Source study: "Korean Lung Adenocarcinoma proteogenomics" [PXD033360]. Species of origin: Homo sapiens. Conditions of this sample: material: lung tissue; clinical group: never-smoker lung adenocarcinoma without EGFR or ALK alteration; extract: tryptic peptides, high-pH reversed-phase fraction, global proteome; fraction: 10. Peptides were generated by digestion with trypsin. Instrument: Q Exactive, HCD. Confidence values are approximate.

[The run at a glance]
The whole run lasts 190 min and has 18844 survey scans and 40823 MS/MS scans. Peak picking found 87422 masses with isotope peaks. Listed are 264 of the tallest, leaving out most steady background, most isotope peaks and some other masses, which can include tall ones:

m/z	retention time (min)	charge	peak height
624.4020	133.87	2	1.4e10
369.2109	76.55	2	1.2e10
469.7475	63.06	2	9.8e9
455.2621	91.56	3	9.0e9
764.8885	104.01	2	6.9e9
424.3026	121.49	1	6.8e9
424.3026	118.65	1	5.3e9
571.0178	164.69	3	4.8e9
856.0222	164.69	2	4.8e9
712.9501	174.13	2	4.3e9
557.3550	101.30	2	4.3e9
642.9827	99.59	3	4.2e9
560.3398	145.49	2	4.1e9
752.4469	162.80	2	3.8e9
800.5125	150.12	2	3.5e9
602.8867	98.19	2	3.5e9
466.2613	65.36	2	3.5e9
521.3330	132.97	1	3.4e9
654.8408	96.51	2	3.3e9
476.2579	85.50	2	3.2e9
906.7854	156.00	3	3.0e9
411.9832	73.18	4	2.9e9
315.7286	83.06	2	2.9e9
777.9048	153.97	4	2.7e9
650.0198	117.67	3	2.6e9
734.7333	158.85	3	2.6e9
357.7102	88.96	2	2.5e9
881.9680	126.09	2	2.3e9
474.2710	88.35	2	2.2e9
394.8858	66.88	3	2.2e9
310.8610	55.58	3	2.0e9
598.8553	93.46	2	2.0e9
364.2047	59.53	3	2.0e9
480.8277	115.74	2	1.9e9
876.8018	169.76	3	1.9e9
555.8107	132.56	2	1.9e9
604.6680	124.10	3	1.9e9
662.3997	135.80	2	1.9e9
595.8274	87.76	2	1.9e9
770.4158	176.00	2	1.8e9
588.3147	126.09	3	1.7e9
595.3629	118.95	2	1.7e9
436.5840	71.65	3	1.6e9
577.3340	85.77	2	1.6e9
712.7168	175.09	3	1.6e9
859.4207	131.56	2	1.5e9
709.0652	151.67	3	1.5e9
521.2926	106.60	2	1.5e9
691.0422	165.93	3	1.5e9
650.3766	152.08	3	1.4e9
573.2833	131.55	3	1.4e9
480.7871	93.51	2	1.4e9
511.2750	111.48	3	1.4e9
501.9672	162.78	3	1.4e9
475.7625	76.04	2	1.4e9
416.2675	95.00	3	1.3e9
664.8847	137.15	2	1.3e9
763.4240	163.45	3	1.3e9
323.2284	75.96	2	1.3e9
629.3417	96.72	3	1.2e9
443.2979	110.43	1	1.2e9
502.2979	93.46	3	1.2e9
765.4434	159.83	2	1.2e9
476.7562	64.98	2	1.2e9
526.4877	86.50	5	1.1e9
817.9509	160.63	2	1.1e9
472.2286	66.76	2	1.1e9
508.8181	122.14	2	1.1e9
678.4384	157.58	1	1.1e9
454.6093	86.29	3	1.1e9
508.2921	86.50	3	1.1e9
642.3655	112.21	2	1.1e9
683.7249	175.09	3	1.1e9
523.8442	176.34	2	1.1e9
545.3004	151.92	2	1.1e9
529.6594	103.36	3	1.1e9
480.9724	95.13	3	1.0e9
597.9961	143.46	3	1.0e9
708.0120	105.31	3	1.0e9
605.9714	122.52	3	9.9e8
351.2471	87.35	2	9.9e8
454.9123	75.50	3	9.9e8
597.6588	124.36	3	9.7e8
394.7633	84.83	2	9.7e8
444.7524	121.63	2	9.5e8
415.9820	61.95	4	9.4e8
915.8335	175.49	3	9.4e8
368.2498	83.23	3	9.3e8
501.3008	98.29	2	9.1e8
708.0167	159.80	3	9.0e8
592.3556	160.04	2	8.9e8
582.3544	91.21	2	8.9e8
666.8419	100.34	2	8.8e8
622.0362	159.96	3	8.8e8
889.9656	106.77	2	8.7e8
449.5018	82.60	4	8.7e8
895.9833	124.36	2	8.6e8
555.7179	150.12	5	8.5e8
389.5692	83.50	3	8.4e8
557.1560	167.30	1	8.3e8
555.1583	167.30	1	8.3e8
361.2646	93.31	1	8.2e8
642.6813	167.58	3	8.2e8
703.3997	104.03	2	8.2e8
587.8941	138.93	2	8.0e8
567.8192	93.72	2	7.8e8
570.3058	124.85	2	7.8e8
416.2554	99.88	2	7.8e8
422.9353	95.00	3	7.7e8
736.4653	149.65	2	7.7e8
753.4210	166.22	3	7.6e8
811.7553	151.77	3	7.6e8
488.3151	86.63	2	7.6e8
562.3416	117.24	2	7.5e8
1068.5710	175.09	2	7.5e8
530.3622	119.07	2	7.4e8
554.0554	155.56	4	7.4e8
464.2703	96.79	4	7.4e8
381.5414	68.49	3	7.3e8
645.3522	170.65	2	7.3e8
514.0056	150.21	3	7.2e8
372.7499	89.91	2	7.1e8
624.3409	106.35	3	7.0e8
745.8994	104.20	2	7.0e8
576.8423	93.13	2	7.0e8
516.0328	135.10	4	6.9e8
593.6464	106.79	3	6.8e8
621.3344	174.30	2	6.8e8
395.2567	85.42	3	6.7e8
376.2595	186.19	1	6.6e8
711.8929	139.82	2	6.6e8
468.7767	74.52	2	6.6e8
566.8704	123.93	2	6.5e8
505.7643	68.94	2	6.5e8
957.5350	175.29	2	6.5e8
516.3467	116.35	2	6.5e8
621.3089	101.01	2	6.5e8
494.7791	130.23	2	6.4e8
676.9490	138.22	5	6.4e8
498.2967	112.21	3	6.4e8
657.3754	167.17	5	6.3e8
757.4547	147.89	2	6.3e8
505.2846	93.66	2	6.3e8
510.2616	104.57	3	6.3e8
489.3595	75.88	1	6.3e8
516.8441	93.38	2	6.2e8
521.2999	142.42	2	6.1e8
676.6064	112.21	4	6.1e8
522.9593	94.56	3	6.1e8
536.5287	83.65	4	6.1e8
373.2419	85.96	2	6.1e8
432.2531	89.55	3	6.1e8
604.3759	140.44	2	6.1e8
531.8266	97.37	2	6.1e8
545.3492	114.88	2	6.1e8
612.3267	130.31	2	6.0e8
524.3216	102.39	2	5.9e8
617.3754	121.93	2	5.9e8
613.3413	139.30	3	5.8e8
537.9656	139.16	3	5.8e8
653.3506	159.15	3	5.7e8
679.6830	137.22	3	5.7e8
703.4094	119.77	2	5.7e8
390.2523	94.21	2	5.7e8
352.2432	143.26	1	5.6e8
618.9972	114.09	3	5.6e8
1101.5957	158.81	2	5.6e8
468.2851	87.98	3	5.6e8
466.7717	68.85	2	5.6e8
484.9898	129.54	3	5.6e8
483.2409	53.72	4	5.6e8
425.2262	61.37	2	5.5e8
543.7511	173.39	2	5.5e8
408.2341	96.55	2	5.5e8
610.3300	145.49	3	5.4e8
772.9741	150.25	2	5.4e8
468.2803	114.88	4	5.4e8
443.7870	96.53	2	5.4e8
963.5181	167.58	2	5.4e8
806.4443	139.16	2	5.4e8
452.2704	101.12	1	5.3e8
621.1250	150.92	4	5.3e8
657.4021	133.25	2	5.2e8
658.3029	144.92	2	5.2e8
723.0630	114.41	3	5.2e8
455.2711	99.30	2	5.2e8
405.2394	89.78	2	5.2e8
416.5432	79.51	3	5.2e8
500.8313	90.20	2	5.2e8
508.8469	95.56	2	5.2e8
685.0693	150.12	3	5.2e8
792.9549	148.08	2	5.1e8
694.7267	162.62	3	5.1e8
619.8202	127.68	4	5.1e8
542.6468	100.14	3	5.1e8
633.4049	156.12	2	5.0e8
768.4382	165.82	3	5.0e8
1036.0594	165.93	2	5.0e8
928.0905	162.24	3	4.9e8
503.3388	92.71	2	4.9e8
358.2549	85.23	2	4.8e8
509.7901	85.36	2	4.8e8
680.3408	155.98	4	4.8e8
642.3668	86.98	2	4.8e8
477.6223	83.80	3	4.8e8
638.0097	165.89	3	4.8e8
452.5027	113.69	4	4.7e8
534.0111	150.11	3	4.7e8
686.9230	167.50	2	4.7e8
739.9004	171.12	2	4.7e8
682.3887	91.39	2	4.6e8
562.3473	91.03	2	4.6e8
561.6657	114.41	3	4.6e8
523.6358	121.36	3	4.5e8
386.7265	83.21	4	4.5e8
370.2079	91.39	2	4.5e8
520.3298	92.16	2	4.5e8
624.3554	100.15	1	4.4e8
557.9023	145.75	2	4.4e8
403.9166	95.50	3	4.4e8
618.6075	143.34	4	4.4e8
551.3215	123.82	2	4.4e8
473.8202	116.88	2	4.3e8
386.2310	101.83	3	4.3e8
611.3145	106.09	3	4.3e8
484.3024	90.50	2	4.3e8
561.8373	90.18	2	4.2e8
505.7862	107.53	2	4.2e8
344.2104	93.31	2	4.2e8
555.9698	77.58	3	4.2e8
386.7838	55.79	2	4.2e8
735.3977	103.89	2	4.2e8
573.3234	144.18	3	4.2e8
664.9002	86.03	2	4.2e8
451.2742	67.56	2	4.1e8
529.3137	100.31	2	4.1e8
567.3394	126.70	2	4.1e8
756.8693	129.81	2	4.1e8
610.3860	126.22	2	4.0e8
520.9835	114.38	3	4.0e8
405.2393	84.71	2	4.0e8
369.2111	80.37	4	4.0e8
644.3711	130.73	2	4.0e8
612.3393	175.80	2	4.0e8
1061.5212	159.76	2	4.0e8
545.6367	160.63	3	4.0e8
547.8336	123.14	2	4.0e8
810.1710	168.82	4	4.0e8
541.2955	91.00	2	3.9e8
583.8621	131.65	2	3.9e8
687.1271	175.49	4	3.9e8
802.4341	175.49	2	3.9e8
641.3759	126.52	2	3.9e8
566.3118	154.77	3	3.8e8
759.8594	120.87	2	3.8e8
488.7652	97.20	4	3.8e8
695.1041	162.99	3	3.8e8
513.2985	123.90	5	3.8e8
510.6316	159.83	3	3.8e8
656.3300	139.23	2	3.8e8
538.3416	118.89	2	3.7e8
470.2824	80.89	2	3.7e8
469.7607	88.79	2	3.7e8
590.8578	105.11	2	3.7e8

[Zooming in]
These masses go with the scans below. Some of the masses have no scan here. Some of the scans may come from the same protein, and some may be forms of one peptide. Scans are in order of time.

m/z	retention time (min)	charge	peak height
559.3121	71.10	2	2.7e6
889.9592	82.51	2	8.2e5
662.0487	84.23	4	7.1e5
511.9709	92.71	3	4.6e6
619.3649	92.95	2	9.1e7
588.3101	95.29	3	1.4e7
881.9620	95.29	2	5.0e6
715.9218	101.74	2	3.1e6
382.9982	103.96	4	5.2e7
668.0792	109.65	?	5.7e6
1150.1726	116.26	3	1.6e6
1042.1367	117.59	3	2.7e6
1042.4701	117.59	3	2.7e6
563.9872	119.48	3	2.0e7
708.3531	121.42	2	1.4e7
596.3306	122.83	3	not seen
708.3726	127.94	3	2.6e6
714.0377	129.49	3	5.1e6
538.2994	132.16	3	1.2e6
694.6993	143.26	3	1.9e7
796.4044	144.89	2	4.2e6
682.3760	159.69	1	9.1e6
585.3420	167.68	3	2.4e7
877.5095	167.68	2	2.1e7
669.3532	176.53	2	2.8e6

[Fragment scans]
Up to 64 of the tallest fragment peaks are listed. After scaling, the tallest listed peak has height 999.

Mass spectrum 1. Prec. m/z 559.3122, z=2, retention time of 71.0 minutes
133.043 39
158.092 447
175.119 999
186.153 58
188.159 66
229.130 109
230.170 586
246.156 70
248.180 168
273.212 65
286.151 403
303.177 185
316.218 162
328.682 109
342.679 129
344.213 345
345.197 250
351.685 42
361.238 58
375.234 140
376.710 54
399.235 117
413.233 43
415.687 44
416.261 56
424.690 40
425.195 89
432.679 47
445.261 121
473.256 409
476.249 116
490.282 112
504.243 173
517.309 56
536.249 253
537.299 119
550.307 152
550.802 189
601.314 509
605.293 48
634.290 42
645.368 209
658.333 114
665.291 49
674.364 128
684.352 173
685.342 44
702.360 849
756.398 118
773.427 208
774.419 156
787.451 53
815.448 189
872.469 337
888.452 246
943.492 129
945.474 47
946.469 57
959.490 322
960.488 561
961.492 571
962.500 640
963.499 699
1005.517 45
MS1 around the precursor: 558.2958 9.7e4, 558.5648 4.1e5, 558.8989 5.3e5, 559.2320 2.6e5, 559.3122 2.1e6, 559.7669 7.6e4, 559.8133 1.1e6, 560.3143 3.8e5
Identified fragments: y1 at 175.12, b4 at 702.36, cleaved tag at 230.17, b3 at 601.31, y1-17 at 158.09, b2 at 473.26, y3-17 at 286.15, b6 at 872.47, b1 at 345.20, y6 at 645.37, y7 at 773.43, p-17^2 at 550.80, b5 at 815.45, y3 at 303.18, b4-18 at 684.35, p-18^2 at 550.31, a4 at 674.36, a2 at 445.26, y7-17 at 756.40, y4-17 at 399.24, y2-17 at 229.13, y2 at 246.16, y4 at 416.26, y5 at 517.31, a5 at 787.45
Sequences that fit:
- [+229.1629]-N[+0.9840]QQTIGAR, probability 85%
- [+229.1629]-NQ[+0.9840]QTIGAR, probability 15%

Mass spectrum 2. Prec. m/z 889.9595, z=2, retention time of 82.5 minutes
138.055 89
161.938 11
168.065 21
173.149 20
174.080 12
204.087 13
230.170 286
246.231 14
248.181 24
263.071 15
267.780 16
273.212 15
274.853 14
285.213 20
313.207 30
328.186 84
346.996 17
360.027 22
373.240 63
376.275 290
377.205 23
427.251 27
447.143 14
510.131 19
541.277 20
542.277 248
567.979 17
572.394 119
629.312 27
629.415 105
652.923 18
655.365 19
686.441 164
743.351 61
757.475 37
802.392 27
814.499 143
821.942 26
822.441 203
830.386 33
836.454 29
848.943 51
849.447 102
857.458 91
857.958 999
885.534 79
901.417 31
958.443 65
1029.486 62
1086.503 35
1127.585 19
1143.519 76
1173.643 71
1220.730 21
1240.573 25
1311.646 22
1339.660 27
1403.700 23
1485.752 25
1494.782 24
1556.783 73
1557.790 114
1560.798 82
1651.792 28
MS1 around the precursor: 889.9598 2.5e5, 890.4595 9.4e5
Identified fragments: p-64^2 at 857.96, y1 at 376.28, cleaved tag at 230.17, b3-64 at 542.28, y5 at 686.44, y7 at 814.50, y3 at 572.39, y4 at 629.42, y8 at 885.53, b11-64 at 1143.52, y11 at 1173.64, b8-64 at 958.44, b9-64 at 1029.49, b5-64 at 743.35, y6 at 757.48, b10-64 at 1086.50, b6-64 at 830.39, b7-64 at 901.42, b4-64 at 629.31, b2-64 at 427.25, b12-64 at 1240.57, b1 at 377.21
Sequences that fit:
- [+229.1629]-M[+15.9949]NDSNSAGAGGPVK[+229.1629], probability 99%

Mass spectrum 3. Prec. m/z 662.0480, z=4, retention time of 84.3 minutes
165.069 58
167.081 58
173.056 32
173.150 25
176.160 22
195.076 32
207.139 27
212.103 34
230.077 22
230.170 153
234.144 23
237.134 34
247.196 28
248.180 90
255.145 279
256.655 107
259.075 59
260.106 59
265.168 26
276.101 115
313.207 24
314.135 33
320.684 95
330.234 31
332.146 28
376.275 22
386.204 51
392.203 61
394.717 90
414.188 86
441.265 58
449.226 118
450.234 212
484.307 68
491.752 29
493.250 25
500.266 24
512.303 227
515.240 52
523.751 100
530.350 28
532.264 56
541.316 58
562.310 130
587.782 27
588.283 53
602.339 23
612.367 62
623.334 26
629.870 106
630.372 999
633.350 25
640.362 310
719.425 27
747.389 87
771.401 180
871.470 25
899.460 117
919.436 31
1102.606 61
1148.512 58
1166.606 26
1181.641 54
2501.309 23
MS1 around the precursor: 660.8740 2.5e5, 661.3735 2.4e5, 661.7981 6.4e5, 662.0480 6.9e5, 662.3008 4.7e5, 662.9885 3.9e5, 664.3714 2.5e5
Identified fragments: b4-64 at 640.36, y2 at 255.15, b3-64 at 512.30, cleaved tag at 230.17, y5 at 562.31, y4 at 449.23, y8 at 747.39, y3 at 392.20, b2-64 at 441.27, y13 at 1148.51, y2-18 at 237.13, y10 at 919.44, y6 at 633.35
Sequences that fit:
- [+229.1629]-M[+15.9949]QAQM[+15.9949]QMQMQGGDGDGGALGHHV, probability 30%
- [+229.1629]-M[+15.9949]QAQMQM[+15.9949]QMQGGDGDGGALGHHV, probability 20%
- [+229.1629]-M[+15.9949]QAQMQMQM[+15.9949]QGGDGDGGALGHHV, probability 15%
- [+229.1629]-MQAQM[+15.9949]QM[+15.9949]QMQGGDGDGGALGHHV, probability 10%

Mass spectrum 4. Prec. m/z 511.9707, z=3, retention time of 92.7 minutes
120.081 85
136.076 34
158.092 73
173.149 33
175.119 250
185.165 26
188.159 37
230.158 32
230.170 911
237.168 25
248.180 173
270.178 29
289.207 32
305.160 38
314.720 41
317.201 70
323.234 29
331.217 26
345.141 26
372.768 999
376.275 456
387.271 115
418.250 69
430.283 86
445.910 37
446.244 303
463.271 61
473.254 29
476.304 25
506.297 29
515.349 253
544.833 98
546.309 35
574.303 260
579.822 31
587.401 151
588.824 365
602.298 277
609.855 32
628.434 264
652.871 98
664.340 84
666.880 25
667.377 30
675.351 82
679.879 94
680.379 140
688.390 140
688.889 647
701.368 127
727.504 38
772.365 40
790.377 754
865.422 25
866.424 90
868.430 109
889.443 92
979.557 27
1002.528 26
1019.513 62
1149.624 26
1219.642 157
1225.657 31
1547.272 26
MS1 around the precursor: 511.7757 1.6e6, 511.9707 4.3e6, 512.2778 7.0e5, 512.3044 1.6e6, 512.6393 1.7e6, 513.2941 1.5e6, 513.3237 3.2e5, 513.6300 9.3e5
Identified fragments: y4^2 at 372.77, cleaved tag at 230.17, b5 at 790.38, y1 at 376.28, b2 at 446.24, y3-17 at 628.43, b3 at 574.30, y2-17 at 515.35, y7^2 at 544.83, b6 at 889.44, y5^2 at 430.28, b4 at 675.35, b1 at 317.20, a2 at 418.25, y3-17^2 at 314.72, b5-18 at 772.37, y4-17 at 727.50, a3 at 546.31, a1 at 289.21, b8^2 at 579.82, y3^2 at 323.23, p-17^3 at 506.30, internal-QTD at 345.14, b7 at 1002.53
Sequences that fit:
- [+229.1629]-SEQTDVLRK[+229.1629], probability 99%

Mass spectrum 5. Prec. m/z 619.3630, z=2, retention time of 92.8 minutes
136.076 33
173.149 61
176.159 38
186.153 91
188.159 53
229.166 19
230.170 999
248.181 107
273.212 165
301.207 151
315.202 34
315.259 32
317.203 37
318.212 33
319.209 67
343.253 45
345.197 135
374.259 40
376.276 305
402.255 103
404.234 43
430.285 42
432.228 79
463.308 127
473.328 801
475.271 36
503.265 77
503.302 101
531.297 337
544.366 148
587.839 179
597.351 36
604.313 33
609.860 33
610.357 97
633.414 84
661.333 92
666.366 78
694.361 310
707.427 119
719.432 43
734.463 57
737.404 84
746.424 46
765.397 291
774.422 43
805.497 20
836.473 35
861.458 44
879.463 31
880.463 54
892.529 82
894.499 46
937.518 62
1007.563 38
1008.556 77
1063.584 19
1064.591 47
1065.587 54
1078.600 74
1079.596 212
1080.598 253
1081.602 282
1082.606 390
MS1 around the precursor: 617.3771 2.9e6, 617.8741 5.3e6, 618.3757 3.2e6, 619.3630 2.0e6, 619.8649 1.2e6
Identified fragments: cleaved tag at 230.17, y2 at 473.33, b3 at 531.30, b4 at 694.36, y1 at 376.28, b5 at 765.40, a1 at 273.21, b1 at 301.21, y3 at 544.37, y4 at 707.43, b2 at 402.26, a3 at 503.30, p-18^2 at 610.36, a5 at 737.40, a4 at 666.37, y6 at 937.52, a2 at 374.26, y5 at 836.47, imm(Y) at 136.08
Sequences that fit:
- [+229.1629]-ATEYAPK[+229.1629], probability 99%
Likely co-fragmented peptide: [+229.1629]-DSATGLSK[+229.1629], 2+, precursor 618.86. Ions: b2 at 432.23, y2 at 463.31, b3 at 503.27, b4 at 604.31, y4 at 633.41, b5 at 661.33, y5 at 734.46, b6 at 774.42, y6 at 805.50, y7 at 892.53

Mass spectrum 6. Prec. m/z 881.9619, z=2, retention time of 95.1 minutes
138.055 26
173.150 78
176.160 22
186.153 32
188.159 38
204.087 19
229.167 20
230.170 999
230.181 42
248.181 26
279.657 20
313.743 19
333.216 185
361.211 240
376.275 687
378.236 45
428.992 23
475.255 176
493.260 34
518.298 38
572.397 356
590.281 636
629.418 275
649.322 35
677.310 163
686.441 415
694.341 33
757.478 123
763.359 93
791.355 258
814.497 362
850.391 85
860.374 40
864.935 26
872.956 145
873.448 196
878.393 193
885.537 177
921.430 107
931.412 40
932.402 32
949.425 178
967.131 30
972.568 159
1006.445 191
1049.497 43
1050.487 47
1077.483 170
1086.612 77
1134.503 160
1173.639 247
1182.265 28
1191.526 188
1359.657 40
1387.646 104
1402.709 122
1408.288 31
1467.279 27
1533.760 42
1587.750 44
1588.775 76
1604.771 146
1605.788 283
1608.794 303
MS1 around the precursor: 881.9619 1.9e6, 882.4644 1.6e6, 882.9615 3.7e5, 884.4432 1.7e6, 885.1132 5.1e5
Relative to scan 2, this peptide measures about 16.00 Da lighter. Shared peaks include that scan's y1, y3, y4, y5, y6, y7, y8 and y11. Shifted by that mass: scan 2's b1 to 361.21.
Identified fragments: cleaved tag at 230.17, y1 at 376.28, b3 at 590.28, y5 at 686.44, y7 at 814.50, y3 at 572.40, y4 at 629.42, b5 at 791.36, y11 at 1173.64, b1 at 361.21, p-17^2 at 873.45, b6 at 878.39, b8 at 1006.45, b11 at 1191.53, a1 at 333.22, b7 at 949.43, y8 at 885.54, b2 at 475.26, b9 at 1077.48, b4 at 677.31, b10 at 1134.50, y9 at 972.57, p-18^2 at 872.96, y6 at 757.48, y13 at 1402.71, a7 at 921.43, b13 at 1387.65, a5 at 763.36, a6 at 850.39, y10 at 1086.61, b6-18 at 860.37, b7-18 at 931.41, a13 at 1359.66, a4 at 649.32, b7-17 at 932.40
Sequences that fit:
- [+229.1629]-MNDSNSAGAGGPVK[+229.1629], probability 99%

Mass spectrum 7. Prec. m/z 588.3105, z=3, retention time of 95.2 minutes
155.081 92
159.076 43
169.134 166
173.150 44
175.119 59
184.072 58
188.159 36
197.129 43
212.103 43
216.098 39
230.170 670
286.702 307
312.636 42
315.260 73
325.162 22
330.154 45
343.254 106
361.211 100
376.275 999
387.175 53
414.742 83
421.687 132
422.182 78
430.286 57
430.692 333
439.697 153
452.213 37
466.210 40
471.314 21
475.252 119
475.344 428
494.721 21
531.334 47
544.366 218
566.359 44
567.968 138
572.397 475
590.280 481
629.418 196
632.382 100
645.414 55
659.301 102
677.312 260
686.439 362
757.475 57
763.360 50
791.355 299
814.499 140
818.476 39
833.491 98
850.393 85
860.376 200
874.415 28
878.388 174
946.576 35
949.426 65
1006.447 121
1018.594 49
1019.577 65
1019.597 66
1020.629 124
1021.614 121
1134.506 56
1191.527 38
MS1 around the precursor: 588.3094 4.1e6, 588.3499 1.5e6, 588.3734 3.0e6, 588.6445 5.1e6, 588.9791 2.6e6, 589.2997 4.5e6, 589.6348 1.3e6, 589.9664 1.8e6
The same neutral mass as scan 6, in a different charge state and at about the same time. Recurring here: scan 6's b10, b11, y1, y3, y4, y5, y6 and y7.
Identified fragments: y1 at 376.28, cleaved tag at 230.17, b3 at 590.28, y3 at 572.40, y2 at 475.34, y5 at 686.44, y3^2 at 286.70, b5 at 791.36, b4 at 677.31, b6-18 at 860.38, y4 at 629.42, b6 at 878.39, internal-PV-28 at 169.13, y7 at 814.50, b8 at 1006.45, b2 at 475.25, b4-18 at 659.30, b1 at 361.21, internal-GP at 155.08, a6 at 850.39, b7 at 949.43, y6 at 757.48, b10 at 1134.51, a5 at 763.36, internal-SA at 159.08, internal-GGP at 212.10, internal-PV at 197.13, internal-SAG at 216.10, b11 at 1191.53
Sequences that fit:
- [+229.1629]-MNDSNSAGAGGPVK[+229.1629], probability 99%

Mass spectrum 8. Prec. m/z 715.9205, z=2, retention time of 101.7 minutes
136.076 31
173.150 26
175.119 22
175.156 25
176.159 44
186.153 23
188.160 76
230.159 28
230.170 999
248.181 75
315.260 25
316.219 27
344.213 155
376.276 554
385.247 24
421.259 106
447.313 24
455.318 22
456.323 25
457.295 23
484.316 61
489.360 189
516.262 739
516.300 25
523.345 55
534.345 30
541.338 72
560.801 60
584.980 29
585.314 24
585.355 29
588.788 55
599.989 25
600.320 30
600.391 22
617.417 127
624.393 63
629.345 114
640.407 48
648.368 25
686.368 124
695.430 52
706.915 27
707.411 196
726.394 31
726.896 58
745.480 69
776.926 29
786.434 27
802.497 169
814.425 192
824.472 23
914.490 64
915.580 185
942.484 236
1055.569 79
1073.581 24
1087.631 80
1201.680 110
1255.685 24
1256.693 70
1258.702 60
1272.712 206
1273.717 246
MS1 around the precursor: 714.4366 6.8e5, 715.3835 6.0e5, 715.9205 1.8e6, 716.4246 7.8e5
Identified fragments: cleaved tag at 230.17, b3 at 516.26, y1 at 376.28, b7 at 942.48, p-17^2 at 707.41, b6 at 814.43, y2 at 489.36, y6 at 915.58, y5 at 802.50, b1 at 344.21, y3 at 617.42, b5 at 686.37, b4 at 629.35, y8 at 1087.63, b8 at 1055.57, y4 at 745.48, a7 at 914.49, a6 at 786.43, a1 at 316.22, p-18^2 at 706.92, y3-17 at 600.39
Sequences that fit:
- [+229.1629]-NGDIGQQIK[+229.1629], probability 99%

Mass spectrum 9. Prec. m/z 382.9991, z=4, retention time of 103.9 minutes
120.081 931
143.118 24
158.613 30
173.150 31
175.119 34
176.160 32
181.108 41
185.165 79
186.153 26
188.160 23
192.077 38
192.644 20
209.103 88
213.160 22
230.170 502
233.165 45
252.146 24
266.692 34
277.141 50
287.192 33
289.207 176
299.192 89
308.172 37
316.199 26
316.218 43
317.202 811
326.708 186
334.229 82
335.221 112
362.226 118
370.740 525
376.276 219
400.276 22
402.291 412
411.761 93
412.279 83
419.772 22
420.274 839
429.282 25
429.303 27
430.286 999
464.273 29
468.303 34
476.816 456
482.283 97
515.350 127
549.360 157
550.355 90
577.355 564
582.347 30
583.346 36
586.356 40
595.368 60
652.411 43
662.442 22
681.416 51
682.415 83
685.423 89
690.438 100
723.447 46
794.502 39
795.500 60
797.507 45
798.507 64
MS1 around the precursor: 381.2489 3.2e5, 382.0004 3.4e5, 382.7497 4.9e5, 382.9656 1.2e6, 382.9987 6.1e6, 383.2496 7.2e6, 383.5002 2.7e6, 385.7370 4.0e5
Identified fragments: b2 at 430.29, imm(F) at 120.08, y5^2 at 420.27, b1 at 317.20, b3 at 577.36, y4^2 at 370.74, cleaved tag at 230.17, y6^2 at 476.82, a2 at 402.29, y1 at 376.28, y3-17^2 at 326.71, a1 at 289.21, a3 at 549.36, y2-17 at 515.35, y4-17^2 at 362.23, y3^2 at 335.22, b4 at 690.44, y5-17^2 at 411.76, y7^2 at 550.36, internal-AH at 209.10, b2-18 at 412.28, internal-LV-28 at 185.17, y4-17 at 723.45, y3-17 at 652.41, internal-AH-28 at 181.11, internal-VAH at 308.17, y2^2 at 266.69, y6-17^2 at 468.30, internal-VAHR at 464.27, internal-LV at 213.16, a4 at 662.44
Sequences that fit:
- [+229.1629]-SIFLVAHRK[+229.1629], probability 99%

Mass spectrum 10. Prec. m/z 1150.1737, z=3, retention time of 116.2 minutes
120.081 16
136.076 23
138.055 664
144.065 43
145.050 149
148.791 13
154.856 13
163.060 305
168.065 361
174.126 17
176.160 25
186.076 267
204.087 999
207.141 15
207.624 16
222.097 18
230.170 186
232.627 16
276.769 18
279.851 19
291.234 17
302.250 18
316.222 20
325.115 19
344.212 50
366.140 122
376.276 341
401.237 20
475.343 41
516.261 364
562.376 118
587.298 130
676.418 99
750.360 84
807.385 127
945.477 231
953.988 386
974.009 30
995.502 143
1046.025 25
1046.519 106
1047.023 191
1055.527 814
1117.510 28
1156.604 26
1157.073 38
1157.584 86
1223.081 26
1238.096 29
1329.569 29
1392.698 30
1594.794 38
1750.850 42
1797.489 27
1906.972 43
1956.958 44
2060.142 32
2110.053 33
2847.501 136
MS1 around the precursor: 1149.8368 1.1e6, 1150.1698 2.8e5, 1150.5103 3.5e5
Identified fragments: HexNAc oxonium at 204.09, Y1^2 at 1055.53, HexNAc fragment oxonium at 138.06, Y0^2 at 953.99, b3 at 516.26, HexNAc-2H2O oxonium at 168.07, y1 at 376.28, HexNAc-H2O oxonium at 186.08, cleaved tag at 230.17, b4 at 587.30, b6 at 807.39, HexHexNAc oxonium at 366.14, y3 at 562.38, y4 at 676.42, Y2^2 isotope at 1157.58, b5 at 750.36, b1 at 344.21, HexNAc fragment oxonium at 144.07, Y0 at 1906.97, y2 at 475.34, Y2^2 at 1157.07, Y1 at 2110.05, Y3^2 at 1238.10, b8 at 1117.51, imm(Y) at 136.08, a1 at 316.22, b2 at 401.24, imm(F) at 120.08
Sequences that fit:
- [+229.1629]-NGDAYGFYN[+1540.5285]NSVK[+229.1629] picked at isotope +1, probability 90%

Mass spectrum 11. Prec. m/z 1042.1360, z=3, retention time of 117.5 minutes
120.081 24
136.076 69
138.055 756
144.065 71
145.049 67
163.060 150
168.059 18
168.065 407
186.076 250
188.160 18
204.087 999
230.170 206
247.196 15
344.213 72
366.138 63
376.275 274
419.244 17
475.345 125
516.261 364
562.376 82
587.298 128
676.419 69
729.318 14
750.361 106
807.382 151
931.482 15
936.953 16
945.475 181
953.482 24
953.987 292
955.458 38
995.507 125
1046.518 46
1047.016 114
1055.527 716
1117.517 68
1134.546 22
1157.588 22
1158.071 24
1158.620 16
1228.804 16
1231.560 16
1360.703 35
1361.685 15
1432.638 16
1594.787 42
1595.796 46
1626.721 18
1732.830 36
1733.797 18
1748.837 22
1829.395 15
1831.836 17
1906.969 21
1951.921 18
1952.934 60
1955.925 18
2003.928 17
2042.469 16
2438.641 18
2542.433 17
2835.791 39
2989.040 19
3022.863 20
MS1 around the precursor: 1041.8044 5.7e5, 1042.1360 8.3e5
Identified fragments: HexNAc oxonium at 204.09, HexNAc fragment oxonium at 138.06, Y1^2 at 1055.53, HexNAc-2H2O oxonium at 168.07, b3 at 516.26, Y0^2 at 953.99, y1 at 376.28, HexNAc-H2O oxonium at 186.08, cleaved tag at 230.17, b6 at 807.38, b4 at 587.30, y2 at 475.35, b5 at 750.36, y3 at 562.38, b1 at 344.21, HexNAc fragment oxonium at 144.07, imm(Y) at 136.08, y4 at 676.42, b8 at 1117.52, HexHexNAc oxonium at 366.14, imm(F) at 120.08, Y0 at 1906.97, b11 at 1432.64, b9 at 1231.56
Sequences that fit:
- [+229.1629]-NGDAYGFYN[+1216.4229]NSVK[+229.1629] picked at isotope +1, probability 90%

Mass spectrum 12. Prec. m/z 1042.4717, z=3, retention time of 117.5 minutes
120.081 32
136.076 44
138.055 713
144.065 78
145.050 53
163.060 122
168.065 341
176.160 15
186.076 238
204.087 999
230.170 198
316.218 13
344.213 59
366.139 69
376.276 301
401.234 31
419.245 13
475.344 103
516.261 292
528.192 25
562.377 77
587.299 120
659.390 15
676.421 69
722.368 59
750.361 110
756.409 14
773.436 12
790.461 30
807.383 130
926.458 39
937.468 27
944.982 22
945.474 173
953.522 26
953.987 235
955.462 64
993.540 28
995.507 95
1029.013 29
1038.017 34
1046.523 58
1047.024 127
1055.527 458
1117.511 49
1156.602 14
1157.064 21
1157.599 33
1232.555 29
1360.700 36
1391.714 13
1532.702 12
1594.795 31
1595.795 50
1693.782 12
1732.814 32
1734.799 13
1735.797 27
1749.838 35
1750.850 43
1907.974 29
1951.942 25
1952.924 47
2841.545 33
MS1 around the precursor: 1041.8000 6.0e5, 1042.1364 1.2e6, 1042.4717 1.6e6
Identified fragments: HexNAc oxonium at 204.09, HexNAc fragment oxonium at 138.06, Y1^2 at 1055.53, HexNAc-2H2O oxonium at 168.07, y1 at 376.28, b3 at 516.26, HexNAc-H2O oxonium at 186.08, Y0^2 at 953.99, cleaved tag at 230.17, b6 at 807.38, b4 at 587.30, b5 at 750.36, y2 at 475.34, HexNAc fragment oxonium at 144.07, y3 at 562.38, HexHexNAc oxonium at 366.14, y4 at 676.42, b1 at 344.21, a5 at 722.37, b8 at 1117.51, imm(Y) at 136.08, imm(F) at 120.08, b2 at 401.23, y5 at 790.46, y6 at 953.52, Hex2HexNAc oxonium at 528.19, Y2^2 at 1157.06, y4-17 at 659.39, y10 at 1391.71, a1 at 316.22, y5-17 at 773.44
Sequences that fit:
- [+229.1629]-NGDAYGFYN[+1216.4229]NSVK[+229.1629] picked at isotope +2, probability 90%

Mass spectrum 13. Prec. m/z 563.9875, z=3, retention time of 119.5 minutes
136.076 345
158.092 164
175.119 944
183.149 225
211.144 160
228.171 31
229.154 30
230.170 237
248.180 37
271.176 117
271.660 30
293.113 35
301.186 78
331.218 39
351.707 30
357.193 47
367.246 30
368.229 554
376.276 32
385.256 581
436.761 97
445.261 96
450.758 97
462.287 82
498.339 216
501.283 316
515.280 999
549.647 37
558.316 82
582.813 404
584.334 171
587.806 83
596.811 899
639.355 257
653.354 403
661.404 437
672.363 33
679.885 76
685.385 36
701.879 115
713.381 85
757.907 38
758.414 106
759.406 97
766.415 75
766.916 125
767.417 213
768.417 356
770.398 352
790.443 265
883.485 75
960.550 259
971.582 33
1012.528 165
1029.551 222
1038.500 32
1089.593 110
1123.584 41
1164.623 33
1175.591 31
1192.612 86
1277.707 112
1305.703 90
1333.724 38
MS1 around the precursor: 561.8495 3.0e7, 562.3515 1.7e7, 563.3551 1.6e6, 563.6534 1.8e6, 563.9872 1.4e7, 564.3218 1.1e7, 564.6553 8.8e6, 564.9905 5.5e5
Identified fragments: b7^2 at 515.28, y1 at 175.12, b8^2 at 596.81, y3 at 385.26, y3-17 at 368.23, y5 at 661.40, b9^2 at 653.35, b5-17 at 770.40, imm(Y) at 136.08, y6 at 790.44, y8 at 960.55, cleaved tag at 230.17, internal-IP-28 at 183.15, b7 at 1029.55, y4 at 498.34, b3-17 at 584.33, b7-17 at 1012.53, y1-17 at 158.09, internal-IP at 211.14, y2-17 at 271.18, b10^2 at 701.88, a9 at 1277.71, y9 at 1089.59, b11^2 at 758.41, b6^2 at 450.76, b2 at 445.26, b9 at 1305.70, b8 at 1192.61, b4-17 at 713.38, b8-18^2 at 587.81, p-17^3 at 558.32, b3^2 at 301.19, b6-17 at 883.49, b4-17^2 at 357.19, b1 at 331.22, internal-EY at 293.11, a8 at 1164.62, b8-17 at 1175.59, y3-18 at 367.25
Sequences that fit:
- [+229.1629]-TNREGLEYIPLR, probability 99%

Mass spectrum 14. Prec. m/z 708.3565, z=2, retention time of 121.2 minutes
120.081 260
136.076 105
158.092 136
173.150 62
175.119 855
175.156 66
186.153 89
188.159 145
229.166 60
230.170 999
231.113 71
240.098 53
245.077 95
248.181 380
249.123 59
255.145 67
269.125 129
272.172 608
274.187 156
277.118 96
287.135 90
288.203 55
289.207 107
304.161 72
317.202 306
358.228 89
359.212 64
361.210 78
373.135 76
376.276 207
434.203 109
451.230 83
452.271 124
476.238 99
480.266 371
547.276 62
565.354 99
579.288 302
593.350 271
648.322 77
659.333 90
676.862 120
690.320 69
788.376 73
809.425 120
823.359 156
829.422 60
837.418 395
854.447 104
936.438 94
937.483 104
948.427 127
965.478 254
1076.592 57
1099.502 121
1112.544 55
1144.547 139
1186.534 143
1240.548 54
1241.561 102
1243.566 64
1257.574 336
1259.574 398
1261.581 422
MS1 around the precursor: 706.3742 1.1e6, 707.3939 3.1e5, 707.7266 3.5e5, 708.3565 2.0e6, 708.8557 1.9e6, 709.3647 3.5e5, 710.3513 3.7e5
Identified fragments: cleaved tag at 230.17, y1 at 175.12, b5 at 837.42, b2 at 480.27, b1 at 317.20, y4 at 579.29, b3 at 593.35, imm(F) at 120.08, b6 at 965.48, y6 at 823.36, y1-17 at 158.09, a2 at 452.27, y8 at 1099.50, a5 at 809.43, y3-17 at 434.20, a1 at 289.21, imm(Y) at 136.08, a6 at 937.48, a3 at 565.35, internal-FE at 277.12, internal-DE at 245.08, y7 at 936.44, y2-17 at 287.14, y3 at 451.23, internal-DEQ at 373.14, y2 at 304.16, y5-18 at 690.32, internal-FE-28 at 249.12, b7 at 1112.54
Sequences that fit:
- [+229.1629]-SYIDEQFER, probability 99%

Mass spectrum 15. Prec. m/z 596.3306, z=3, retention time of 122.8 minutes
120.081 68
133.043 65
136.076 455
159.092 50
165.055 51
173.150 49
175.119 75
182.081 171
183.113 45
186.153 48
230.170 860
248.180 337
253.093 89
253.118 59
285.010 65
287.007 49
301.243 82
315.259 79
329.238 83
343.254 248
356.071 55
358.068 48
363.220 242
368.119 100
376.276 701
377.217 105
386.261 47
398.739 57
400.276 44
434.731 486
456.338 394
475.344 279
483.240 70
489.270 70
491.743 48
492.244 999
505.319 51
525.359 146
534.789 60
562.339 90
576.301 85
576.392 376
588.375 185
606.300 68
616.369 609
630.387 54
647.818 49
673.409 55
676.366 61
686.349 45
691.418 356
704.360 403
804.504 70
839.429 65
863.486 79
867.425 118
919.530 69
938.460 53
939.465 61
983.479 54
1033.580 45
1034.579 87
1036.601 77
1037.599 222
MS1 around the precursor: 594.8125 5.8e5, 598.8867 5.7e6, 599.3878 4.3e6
Identified fragments: b6^2 at 492.24, cleaved tag at 230.17, y1 at 376.28, b3 at 616.37, b5^2 at 434.73, b2 at 456.34, y3 at 576.39, y4 at 691.42, y2 at 475.34, b1 at 343.25, a3 at 588.38, b4^2 at 377.22, internal-HDD at 368.12, internal-HD at 253.09, a1 at 315.26, b6-18^2 at 483.24, y5 at 804.50, y6 at 919.53, b8^2 at 606.30, imm(C(cam)) at 133.04, y4-18 at 673.41, b6 at 983.48, b9-18^2 at 647.82
Sequences that fit:
- [+229.1629]-LLC[+57.0215]HDDIDTVK[+229.1629], probability 99%

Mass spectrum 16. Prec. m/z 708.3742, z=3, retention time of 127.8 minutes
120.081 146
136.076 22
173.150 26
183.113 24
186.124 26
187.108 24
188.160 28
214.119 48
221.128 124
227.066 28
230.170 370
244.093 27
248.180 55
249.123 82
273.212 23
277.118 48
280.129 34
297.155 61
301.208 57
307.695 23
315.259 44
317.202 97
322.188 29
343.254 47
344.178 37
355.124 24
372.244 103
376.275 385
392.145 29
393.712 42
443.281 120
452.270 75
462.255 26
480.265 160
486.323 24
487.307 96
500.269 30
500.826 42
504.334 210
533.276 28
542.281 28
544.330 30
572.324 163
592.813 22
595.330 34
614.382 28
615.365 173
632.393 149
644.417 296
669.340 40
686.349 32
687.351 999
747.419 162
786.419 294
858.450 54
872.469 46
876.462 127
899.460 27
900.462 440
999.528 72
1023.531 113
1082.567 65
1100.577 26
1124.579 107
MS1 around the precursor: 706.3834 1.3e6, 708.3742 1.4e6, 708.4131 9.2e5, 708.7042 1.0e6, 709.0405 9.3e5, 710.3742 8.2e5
Identified fragments: b5 at 687.35, b7 at 900.46, y1 at 376.28, cleaved tag at 230.17, b6 at 786.42, y2 at 504.33, y3-17 at 615.37, b4 at 572.32, y4 at 747.42, y3 at 632.39, imm(F) at 120.08, y5 at 876.46, internal-TF-28 at 221.13, b3 at 443.28, y6 at 1023.53, y7 at 1124.58, b2 at 372.24, y2-17 at 487.31, internal-TF at 249.12, b8 at 999.53, b9-18 at 1082.57, b1 at 301.21, y5-18 at 858.45, internal-FE at 277.12, internal-VN at 214.12, a7 at 872.47, a4 at 544.33, internal-FED at 392.15, y3-18 at 614.38, internal-DQ at 244.09, internal-VN-28 at 186.12, b9 at 1100.58, y2-18 at 486.32, a1 at 273.21
Sequences that fit:
- [+229.1629]-AAAEDVNVTFEDQQK[+229.1629], probability 99%

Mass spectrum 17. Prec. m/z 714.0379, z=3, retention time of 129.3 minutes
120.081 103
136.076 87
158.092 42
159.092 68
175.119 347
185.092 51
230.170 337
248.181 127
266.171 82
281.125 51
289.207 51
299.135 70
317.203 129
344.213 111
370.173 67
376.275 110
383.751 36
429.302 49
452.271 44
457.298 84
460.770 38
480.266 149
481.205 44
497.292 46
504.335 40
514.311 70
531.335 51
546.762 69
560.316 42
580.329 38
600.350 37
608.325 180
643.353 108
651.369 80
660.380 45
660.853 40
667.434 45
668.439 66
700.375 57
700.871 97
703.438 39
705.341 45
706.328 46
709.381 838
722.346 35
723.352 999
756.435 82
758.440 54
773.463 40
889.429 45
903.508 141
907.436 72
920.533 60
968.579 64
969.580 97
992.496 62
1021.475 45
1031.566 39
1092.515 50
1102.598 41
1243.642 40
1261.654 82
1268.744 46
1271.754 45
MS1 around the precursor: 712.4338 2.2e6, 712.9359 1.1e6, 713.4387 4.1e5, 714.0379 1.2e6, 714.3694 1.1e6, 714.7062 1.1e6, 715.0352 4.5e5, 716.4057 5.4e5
Identified fragments: b4 at 723.35, y12^2 at 709.38, y1 at 175.12, cleaved tag at 230.17, b3 at 608.33, b2 at 480.27, y7-17 at 903.51, b1 at 317.20, y5-17 at 643.35, imm(F) at 120.08, y12-17^2 at 700.87, imm(Y) at 136.08, y6-17 at 756.44, y4^2 at 266.17, b6 at 907.44, y4-17 at 514.31, internal-PSN at 299.14, internal-PSNA at 370.17, y7 at 920.53, y12-18^2 at 700.38, y4 at 531.34, internal-PSN-18 at 281.13, a1 at 289.21, internal-PS at 185.09, b8 at 1092.52, b4-17 at 706.33, b6-18 at 889.43, b7 at 1021.48, b4-18 at 705.34, y5 at 660.38, a2 at 452.27, y9^2 at 560.32, y1-17 at 158.09, y9-17 at 1102.60, y6 at 773.46, y11^2 at 660.85, y8-17 at 1031.57, a3 at 580.33, y7^2 at 460.77
Sequences that fit:
- [+229.1629]-SYQDPSNAQFLESIRR, probability 99%

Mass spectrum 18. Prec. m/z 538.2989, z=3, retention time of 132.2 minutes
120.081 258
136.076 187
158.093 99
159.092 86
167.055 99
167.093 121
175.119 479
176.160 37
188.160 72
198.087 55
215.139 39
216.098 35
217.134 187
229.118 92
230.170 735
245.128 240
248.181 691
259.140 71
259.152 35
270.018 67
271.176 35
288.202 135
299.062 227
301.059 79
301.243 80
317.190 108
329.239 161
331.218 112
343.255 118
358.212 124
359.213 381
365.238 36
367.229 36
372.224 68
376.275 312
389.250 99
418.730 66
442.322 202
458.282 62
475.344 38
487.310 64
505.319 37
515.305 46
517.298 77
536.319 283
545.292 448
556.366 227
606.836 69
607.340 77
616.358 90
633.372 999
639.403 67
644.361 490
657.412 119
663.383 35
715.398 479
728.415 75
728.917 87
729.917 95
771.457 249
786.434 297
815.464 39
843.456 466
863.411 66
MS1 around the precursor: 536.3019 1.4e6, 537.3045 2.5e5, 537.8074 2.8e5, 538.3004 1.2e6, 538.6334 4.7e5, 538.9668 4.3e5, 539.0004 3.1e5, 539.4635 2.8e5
Identified fragments: y5 at 633.37, cleaved tag at 230.17, b3 at 644.36, y1 at 175.12, b4 at 715.40, b6 at 843.46, b2 at 545.29, b1 at 359.21, b5 at 786.43, y4 at 536.32, imm(F) at 120.08, internal-PF at 245.13, internal-PF-28 at 217.13, internal-PFL at 358.21, a1 at 331.22, y5^2 at 317.19, y1-17 at 158.09, y3 at 389.25, imm(W) at 159.09, a2 at 517.30, y2-17 at 259.14, y3-17 at 372.22, internal-LT at 215.14, a6 at 815.46
Sequences that fit:
- [+229.1629]-EWVAAGHPFLTR, probability 99%

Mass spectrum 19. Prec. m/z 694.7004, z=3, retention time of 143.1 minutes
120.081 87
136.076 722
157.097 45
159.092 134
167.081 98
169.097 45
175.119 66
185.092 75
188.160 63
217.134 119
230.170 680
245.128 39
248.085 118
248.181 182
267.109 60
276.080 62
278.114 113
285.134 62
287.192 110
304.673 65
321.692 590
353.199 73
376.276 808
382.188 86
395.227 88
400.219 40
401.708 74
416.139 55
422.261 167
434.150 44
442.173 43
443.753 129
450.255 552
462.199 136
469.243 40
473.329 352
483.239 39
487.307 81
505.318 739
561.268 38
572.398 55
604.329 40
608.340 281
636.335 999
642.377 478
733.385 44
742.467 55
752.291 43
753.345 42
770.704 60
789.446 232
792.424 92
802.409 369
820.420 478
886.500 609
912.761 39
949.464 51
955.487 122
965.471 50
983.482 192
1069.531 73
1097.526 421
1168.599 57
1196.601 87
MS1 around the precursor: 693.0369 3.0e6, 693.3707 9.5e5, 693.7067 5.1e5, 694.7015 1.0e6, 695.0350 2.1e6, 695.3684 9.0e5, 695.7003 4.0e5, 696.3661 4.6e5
Identified fragments: b3 at 636.34, y1 at 376.28, y2 at 505.32, imm(Y) at 136.08, cleaved tag at 230.17, y5 at 886.50, y3^2 at 321.69, b2 at 450.26, y3 at 642.38, b5 at 820.42, b7 at 1097.53, b5-18 at 802.41, a3 at 608.34, y4 at 789.45, b6 at 983.48, a2 at 422.26, internal-PSYN at 462.20, imm(W) at 159.09, y5^2 at 443.75, a6 at 955.49, internal-PF-28 at 217.13, internal-YN at 278.11, b1 at 287.19, internal-PS-18 at 167.08, a5 at 792.42, y4^2 at 395.23, imm(F) at 120.08, b8 at 1196.60, internal-PFH at 382.19, y2-18 at 487.31, internal-PS at 185.09, a7 at 1069.53, internal-FH at 285.13, internal-HE at 267.11, a8 at 1168.60, b6-18 at 965.47, internal-PS-28 at 157.10, b4 at 733.39, internal-PF at 245.13, internal-PSYNV at 561.27
Sequences that fit:
- [+229.1629]-GYWPSYNVPFHEK[+229.1629], probability 99%

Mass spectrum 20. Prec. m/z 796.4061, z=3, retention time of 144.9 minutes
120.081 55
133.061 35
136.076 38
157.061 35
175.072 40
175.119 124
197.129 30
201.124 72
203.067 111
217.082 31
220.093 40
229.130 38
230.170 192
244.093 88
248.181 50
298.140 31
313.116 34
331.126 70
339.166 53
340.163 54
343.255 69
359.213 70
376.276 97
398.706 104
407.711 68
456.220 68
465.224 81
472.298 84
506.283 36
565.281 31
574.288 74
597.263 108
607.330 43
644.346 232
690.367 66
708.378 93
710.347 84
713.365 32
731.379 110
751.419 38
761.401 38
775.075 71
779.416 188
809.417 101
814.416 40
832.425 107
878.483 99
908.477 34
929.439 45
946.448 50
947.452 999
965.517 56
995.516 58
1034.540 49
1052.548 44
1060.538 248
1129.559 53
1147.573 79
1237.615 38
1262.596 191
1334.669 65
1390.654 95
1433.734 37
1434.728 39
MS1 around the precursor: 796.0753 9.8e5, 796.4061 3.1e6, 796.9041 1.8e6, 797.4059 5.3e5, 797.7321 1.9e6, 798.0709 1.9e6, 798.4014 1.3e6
Identified fragments: cleaved tag at 230.17, b5 at 779.42, y1 at 175.12, y5 at 597.26, y7 at 809.42, b6 at 878.48, b4 at 708.38, y6 at 710.35, b1 at 359.21, b4-18 at 690.37, y13 at 1334.67, y9 at 995.52, b7 at 965.52, imm(F) at 120.08, internal-PGGQ at 340.16, b8-18 at 1034.54, b8 at 1052.55, b3 at 607.33, b5-18 at 761.40, a5 at 751.42, imm(Y) at 136.08, y12 at 1237.62, b2 at 506.28, y8 at 908.48
Sequences that fit:
- [+229.1629]-EFTTAVSSPGGQSVVLGSYDR picked at isotope +1, probability 99%

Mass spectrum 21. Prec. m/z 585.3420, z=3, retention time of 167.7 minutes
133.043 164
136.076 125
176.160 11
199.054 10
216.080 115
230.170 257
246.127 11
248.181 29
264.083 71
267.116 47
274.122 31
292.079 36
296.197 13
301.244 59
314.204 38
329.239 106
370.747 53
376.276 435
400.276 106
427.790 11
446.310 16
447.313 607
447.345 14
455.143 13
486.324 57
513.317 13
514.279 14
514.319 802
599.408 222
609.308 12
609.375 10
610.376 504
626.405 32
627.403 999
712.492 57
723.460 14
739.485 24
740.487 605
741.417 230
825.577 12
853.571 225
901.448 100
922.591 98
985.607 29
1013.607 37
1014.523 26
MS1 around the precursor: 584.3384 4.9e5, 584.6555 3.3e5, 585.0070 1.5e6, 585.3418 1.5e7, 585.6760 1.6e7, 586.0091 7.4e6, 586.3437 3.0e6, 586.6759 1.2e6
Identified fragments: b4 at 627.40, b3 at 514.32, y2 at 447.31, b5 at 740.49, y3 at 610.38, y1 at 376.28, cleaved tag at 230.17, y4 at 741.42, b6 at 853.57, a4 at 599.41, imm(C(cam)) at 133.04, imm(Y) at 136.08, b2 at 400.28, b1 at 329.24, y5 at 901.45, internal-C[+57.0215]M-28 at 264.08, a1 at 301.24, a5 at 712.49, a3 at 486.32, b7 at 1013.61, internal-C[+57.0215]M at 292.08, internal-LC[+57.0215] at 274.12, a7 at 985.61, y6 at 1014.52, b5-17 at 723.46, internal-C[+57.0215]MY at 455.14, a6 at 825.58, internal-LC[+57.0215]-28 at 246.13
Sequences that fit:
- [+229.1629]-VANLLLC[+57.0215]MYAK[+229.1629], probability 99%

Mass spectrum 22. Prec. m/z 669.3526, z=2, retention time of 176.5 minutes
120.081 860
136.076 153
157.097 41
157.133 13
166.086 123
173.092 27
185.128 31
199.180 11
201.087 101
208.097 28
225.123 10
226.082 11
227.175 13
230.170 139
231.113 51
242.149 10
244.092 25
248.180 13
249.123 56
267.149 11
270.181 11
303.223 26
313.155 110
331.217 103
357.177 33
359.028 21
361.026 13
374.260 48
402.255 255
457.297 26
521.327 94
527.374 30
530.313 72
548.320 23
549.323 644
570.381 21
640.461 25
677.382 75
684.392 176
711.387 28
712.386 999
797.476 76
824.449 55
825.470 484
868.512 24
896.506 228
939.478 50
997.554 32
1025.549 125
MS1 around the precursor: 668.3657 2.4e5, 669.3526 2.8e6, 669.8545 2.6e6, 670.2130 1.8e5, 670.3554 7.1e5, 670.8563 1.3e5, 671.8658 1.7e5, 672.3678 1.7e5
Identified fragments: b4 at 712.39, imm(F) at 120.08, b3 at 549.32, b5 at 825.47, b2 at 402.26, b6 at 896.51, a4 at 684.39, imm(Y) at 136.08, cleaved tag at 230.17, b7 at 1025.55, y1 at 166.09, y2 at 313.16, b1 at 331.22, internal-AE at 201.09, a3 at 521.33, a5 at 797.48, a2 at 374.26, a7 at 997.55, internal-LA at 185.13, internal-AE-28 at 173.09, a1 at 303.22, a6 at 868.51, internal-LA-28 at 157.13
Sequences that fit:
- [+229.1629]-TAFYLAEFF, probability 99%

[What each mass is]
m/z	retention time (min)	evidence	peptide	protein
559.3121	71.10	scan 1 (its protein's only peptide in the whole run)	[+229.1629]-N[+0.9840]QQTIGAR (site uncertain)	BZW1 (rests on one peptide)
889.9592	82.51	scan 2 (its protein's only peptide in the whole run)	[+229.1629]-M[+15.9949]NDSNSAGAGGPVK[+229.1629]	RAB8B (rests on one peptide)
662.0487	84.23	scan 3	[+229.1629]-M[+15.9949]QAQM[+15.9949]QMQMQGGDGDGGALGHHV (only a guess)	SEPTIN2, if the peptide is right
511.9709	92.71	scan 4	[+229.1629]-SEQTDVLRK[+229.1629]	PLBD1
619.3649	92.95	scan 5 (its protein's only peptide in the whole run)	[+229.1629]-ATEYAPK[+229.1629]	MRPS31 (rests on one peptide)
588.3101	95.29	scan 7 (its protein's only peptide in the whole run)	[+229.1629]-MNDSNSAGAGGPVK[+229.1629]	RAB8B (rests on one peptide)
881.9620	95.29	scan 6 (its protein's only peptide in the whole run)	[+229.1629]-MNDSNSAGAGGPVK[+229.1629]	RAB8B (rests on one peptide)
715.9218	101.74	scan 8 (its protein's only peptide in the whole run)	[+229.1629]-NGDIGQQIK[+229.1629]	EMILIN2 (rests on one peptide)
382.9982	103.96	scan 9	[+229.1629]-SIFLVAHRK[+229.1629]	SPCS2
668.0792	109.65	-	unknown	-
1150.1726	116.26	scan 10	[+229.1629]-NGDAYGFYN[+1540.5285]NSVK[+229.1629] picked at isotope +1	PLBD1
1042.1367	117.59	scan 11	[+229.1629]-NGDAYGFYN[+1216.4229]NSVK[+229.1629] picked at isotope +1	PLBD1
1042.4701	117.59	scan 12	[+229.1629]-NGDAYGFYN[+1216.4229]NSVK[+229.1629] picked at isotope +2	PLBD1
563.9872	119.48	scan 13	[+229.1629]-TNREGLEYIPLR	DHCR24
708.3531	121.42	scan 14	[+229.1629]-SYIDEQFER	SEPTIN2
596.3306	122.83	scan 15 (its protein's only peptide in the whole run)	[+229.1629]-LLC[+57.0215]HDDIDTVK[+229.1629]	NAA60 (rests on one peptide)
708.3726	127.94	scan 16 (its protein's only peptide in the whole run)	[+229.1629]-AAAEDVNVTFEDQQK[+229.1629]	PFDN4 (rests on one peptide)
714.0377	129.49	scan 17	[+229.1629]-SYQDPSNAQFLESIRR	NSFL1C
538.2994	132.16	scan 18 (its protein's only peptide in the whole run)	[+229.1629]-EWVAAGHPFLTR	MTMR11 (rests on one peptide)
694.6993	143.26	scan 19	[+229.1629]-GYWPSYNVPFHEK[+229.1629]	PLBD1
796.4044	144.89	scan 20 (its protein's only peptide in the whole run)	[+229.1629]-EFTTAVSSPGGQSVVLGSYDR picked at isotope +1	IFT172 (rests on one peptide)
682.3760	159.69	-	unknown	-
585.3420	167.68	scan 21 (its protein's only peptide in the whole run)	[+229.1629]-VANLLLC[+57.0215]MYAK[+229.1629]	LAMTOR2 (rests on one peptide)
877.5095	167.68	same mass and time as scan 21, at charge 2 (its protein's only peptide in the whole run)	[+229.1629]-VANLLLC[+57.0215]MYAK[+229.1629]	LAMTOR2 (rests on one peptide)
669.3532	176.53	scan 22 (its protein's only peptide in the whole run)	[+229.1629]-TAFYLAEFF	GGH (rests on one peptide)

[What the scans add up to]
- Scans 4, 10, 11, 12 and 19: 3 peptides of Phospholipase B-like 1 (PLBD1, Q6P4A8). These scans cover residues 63-75 and 387-408 of its 553 residues.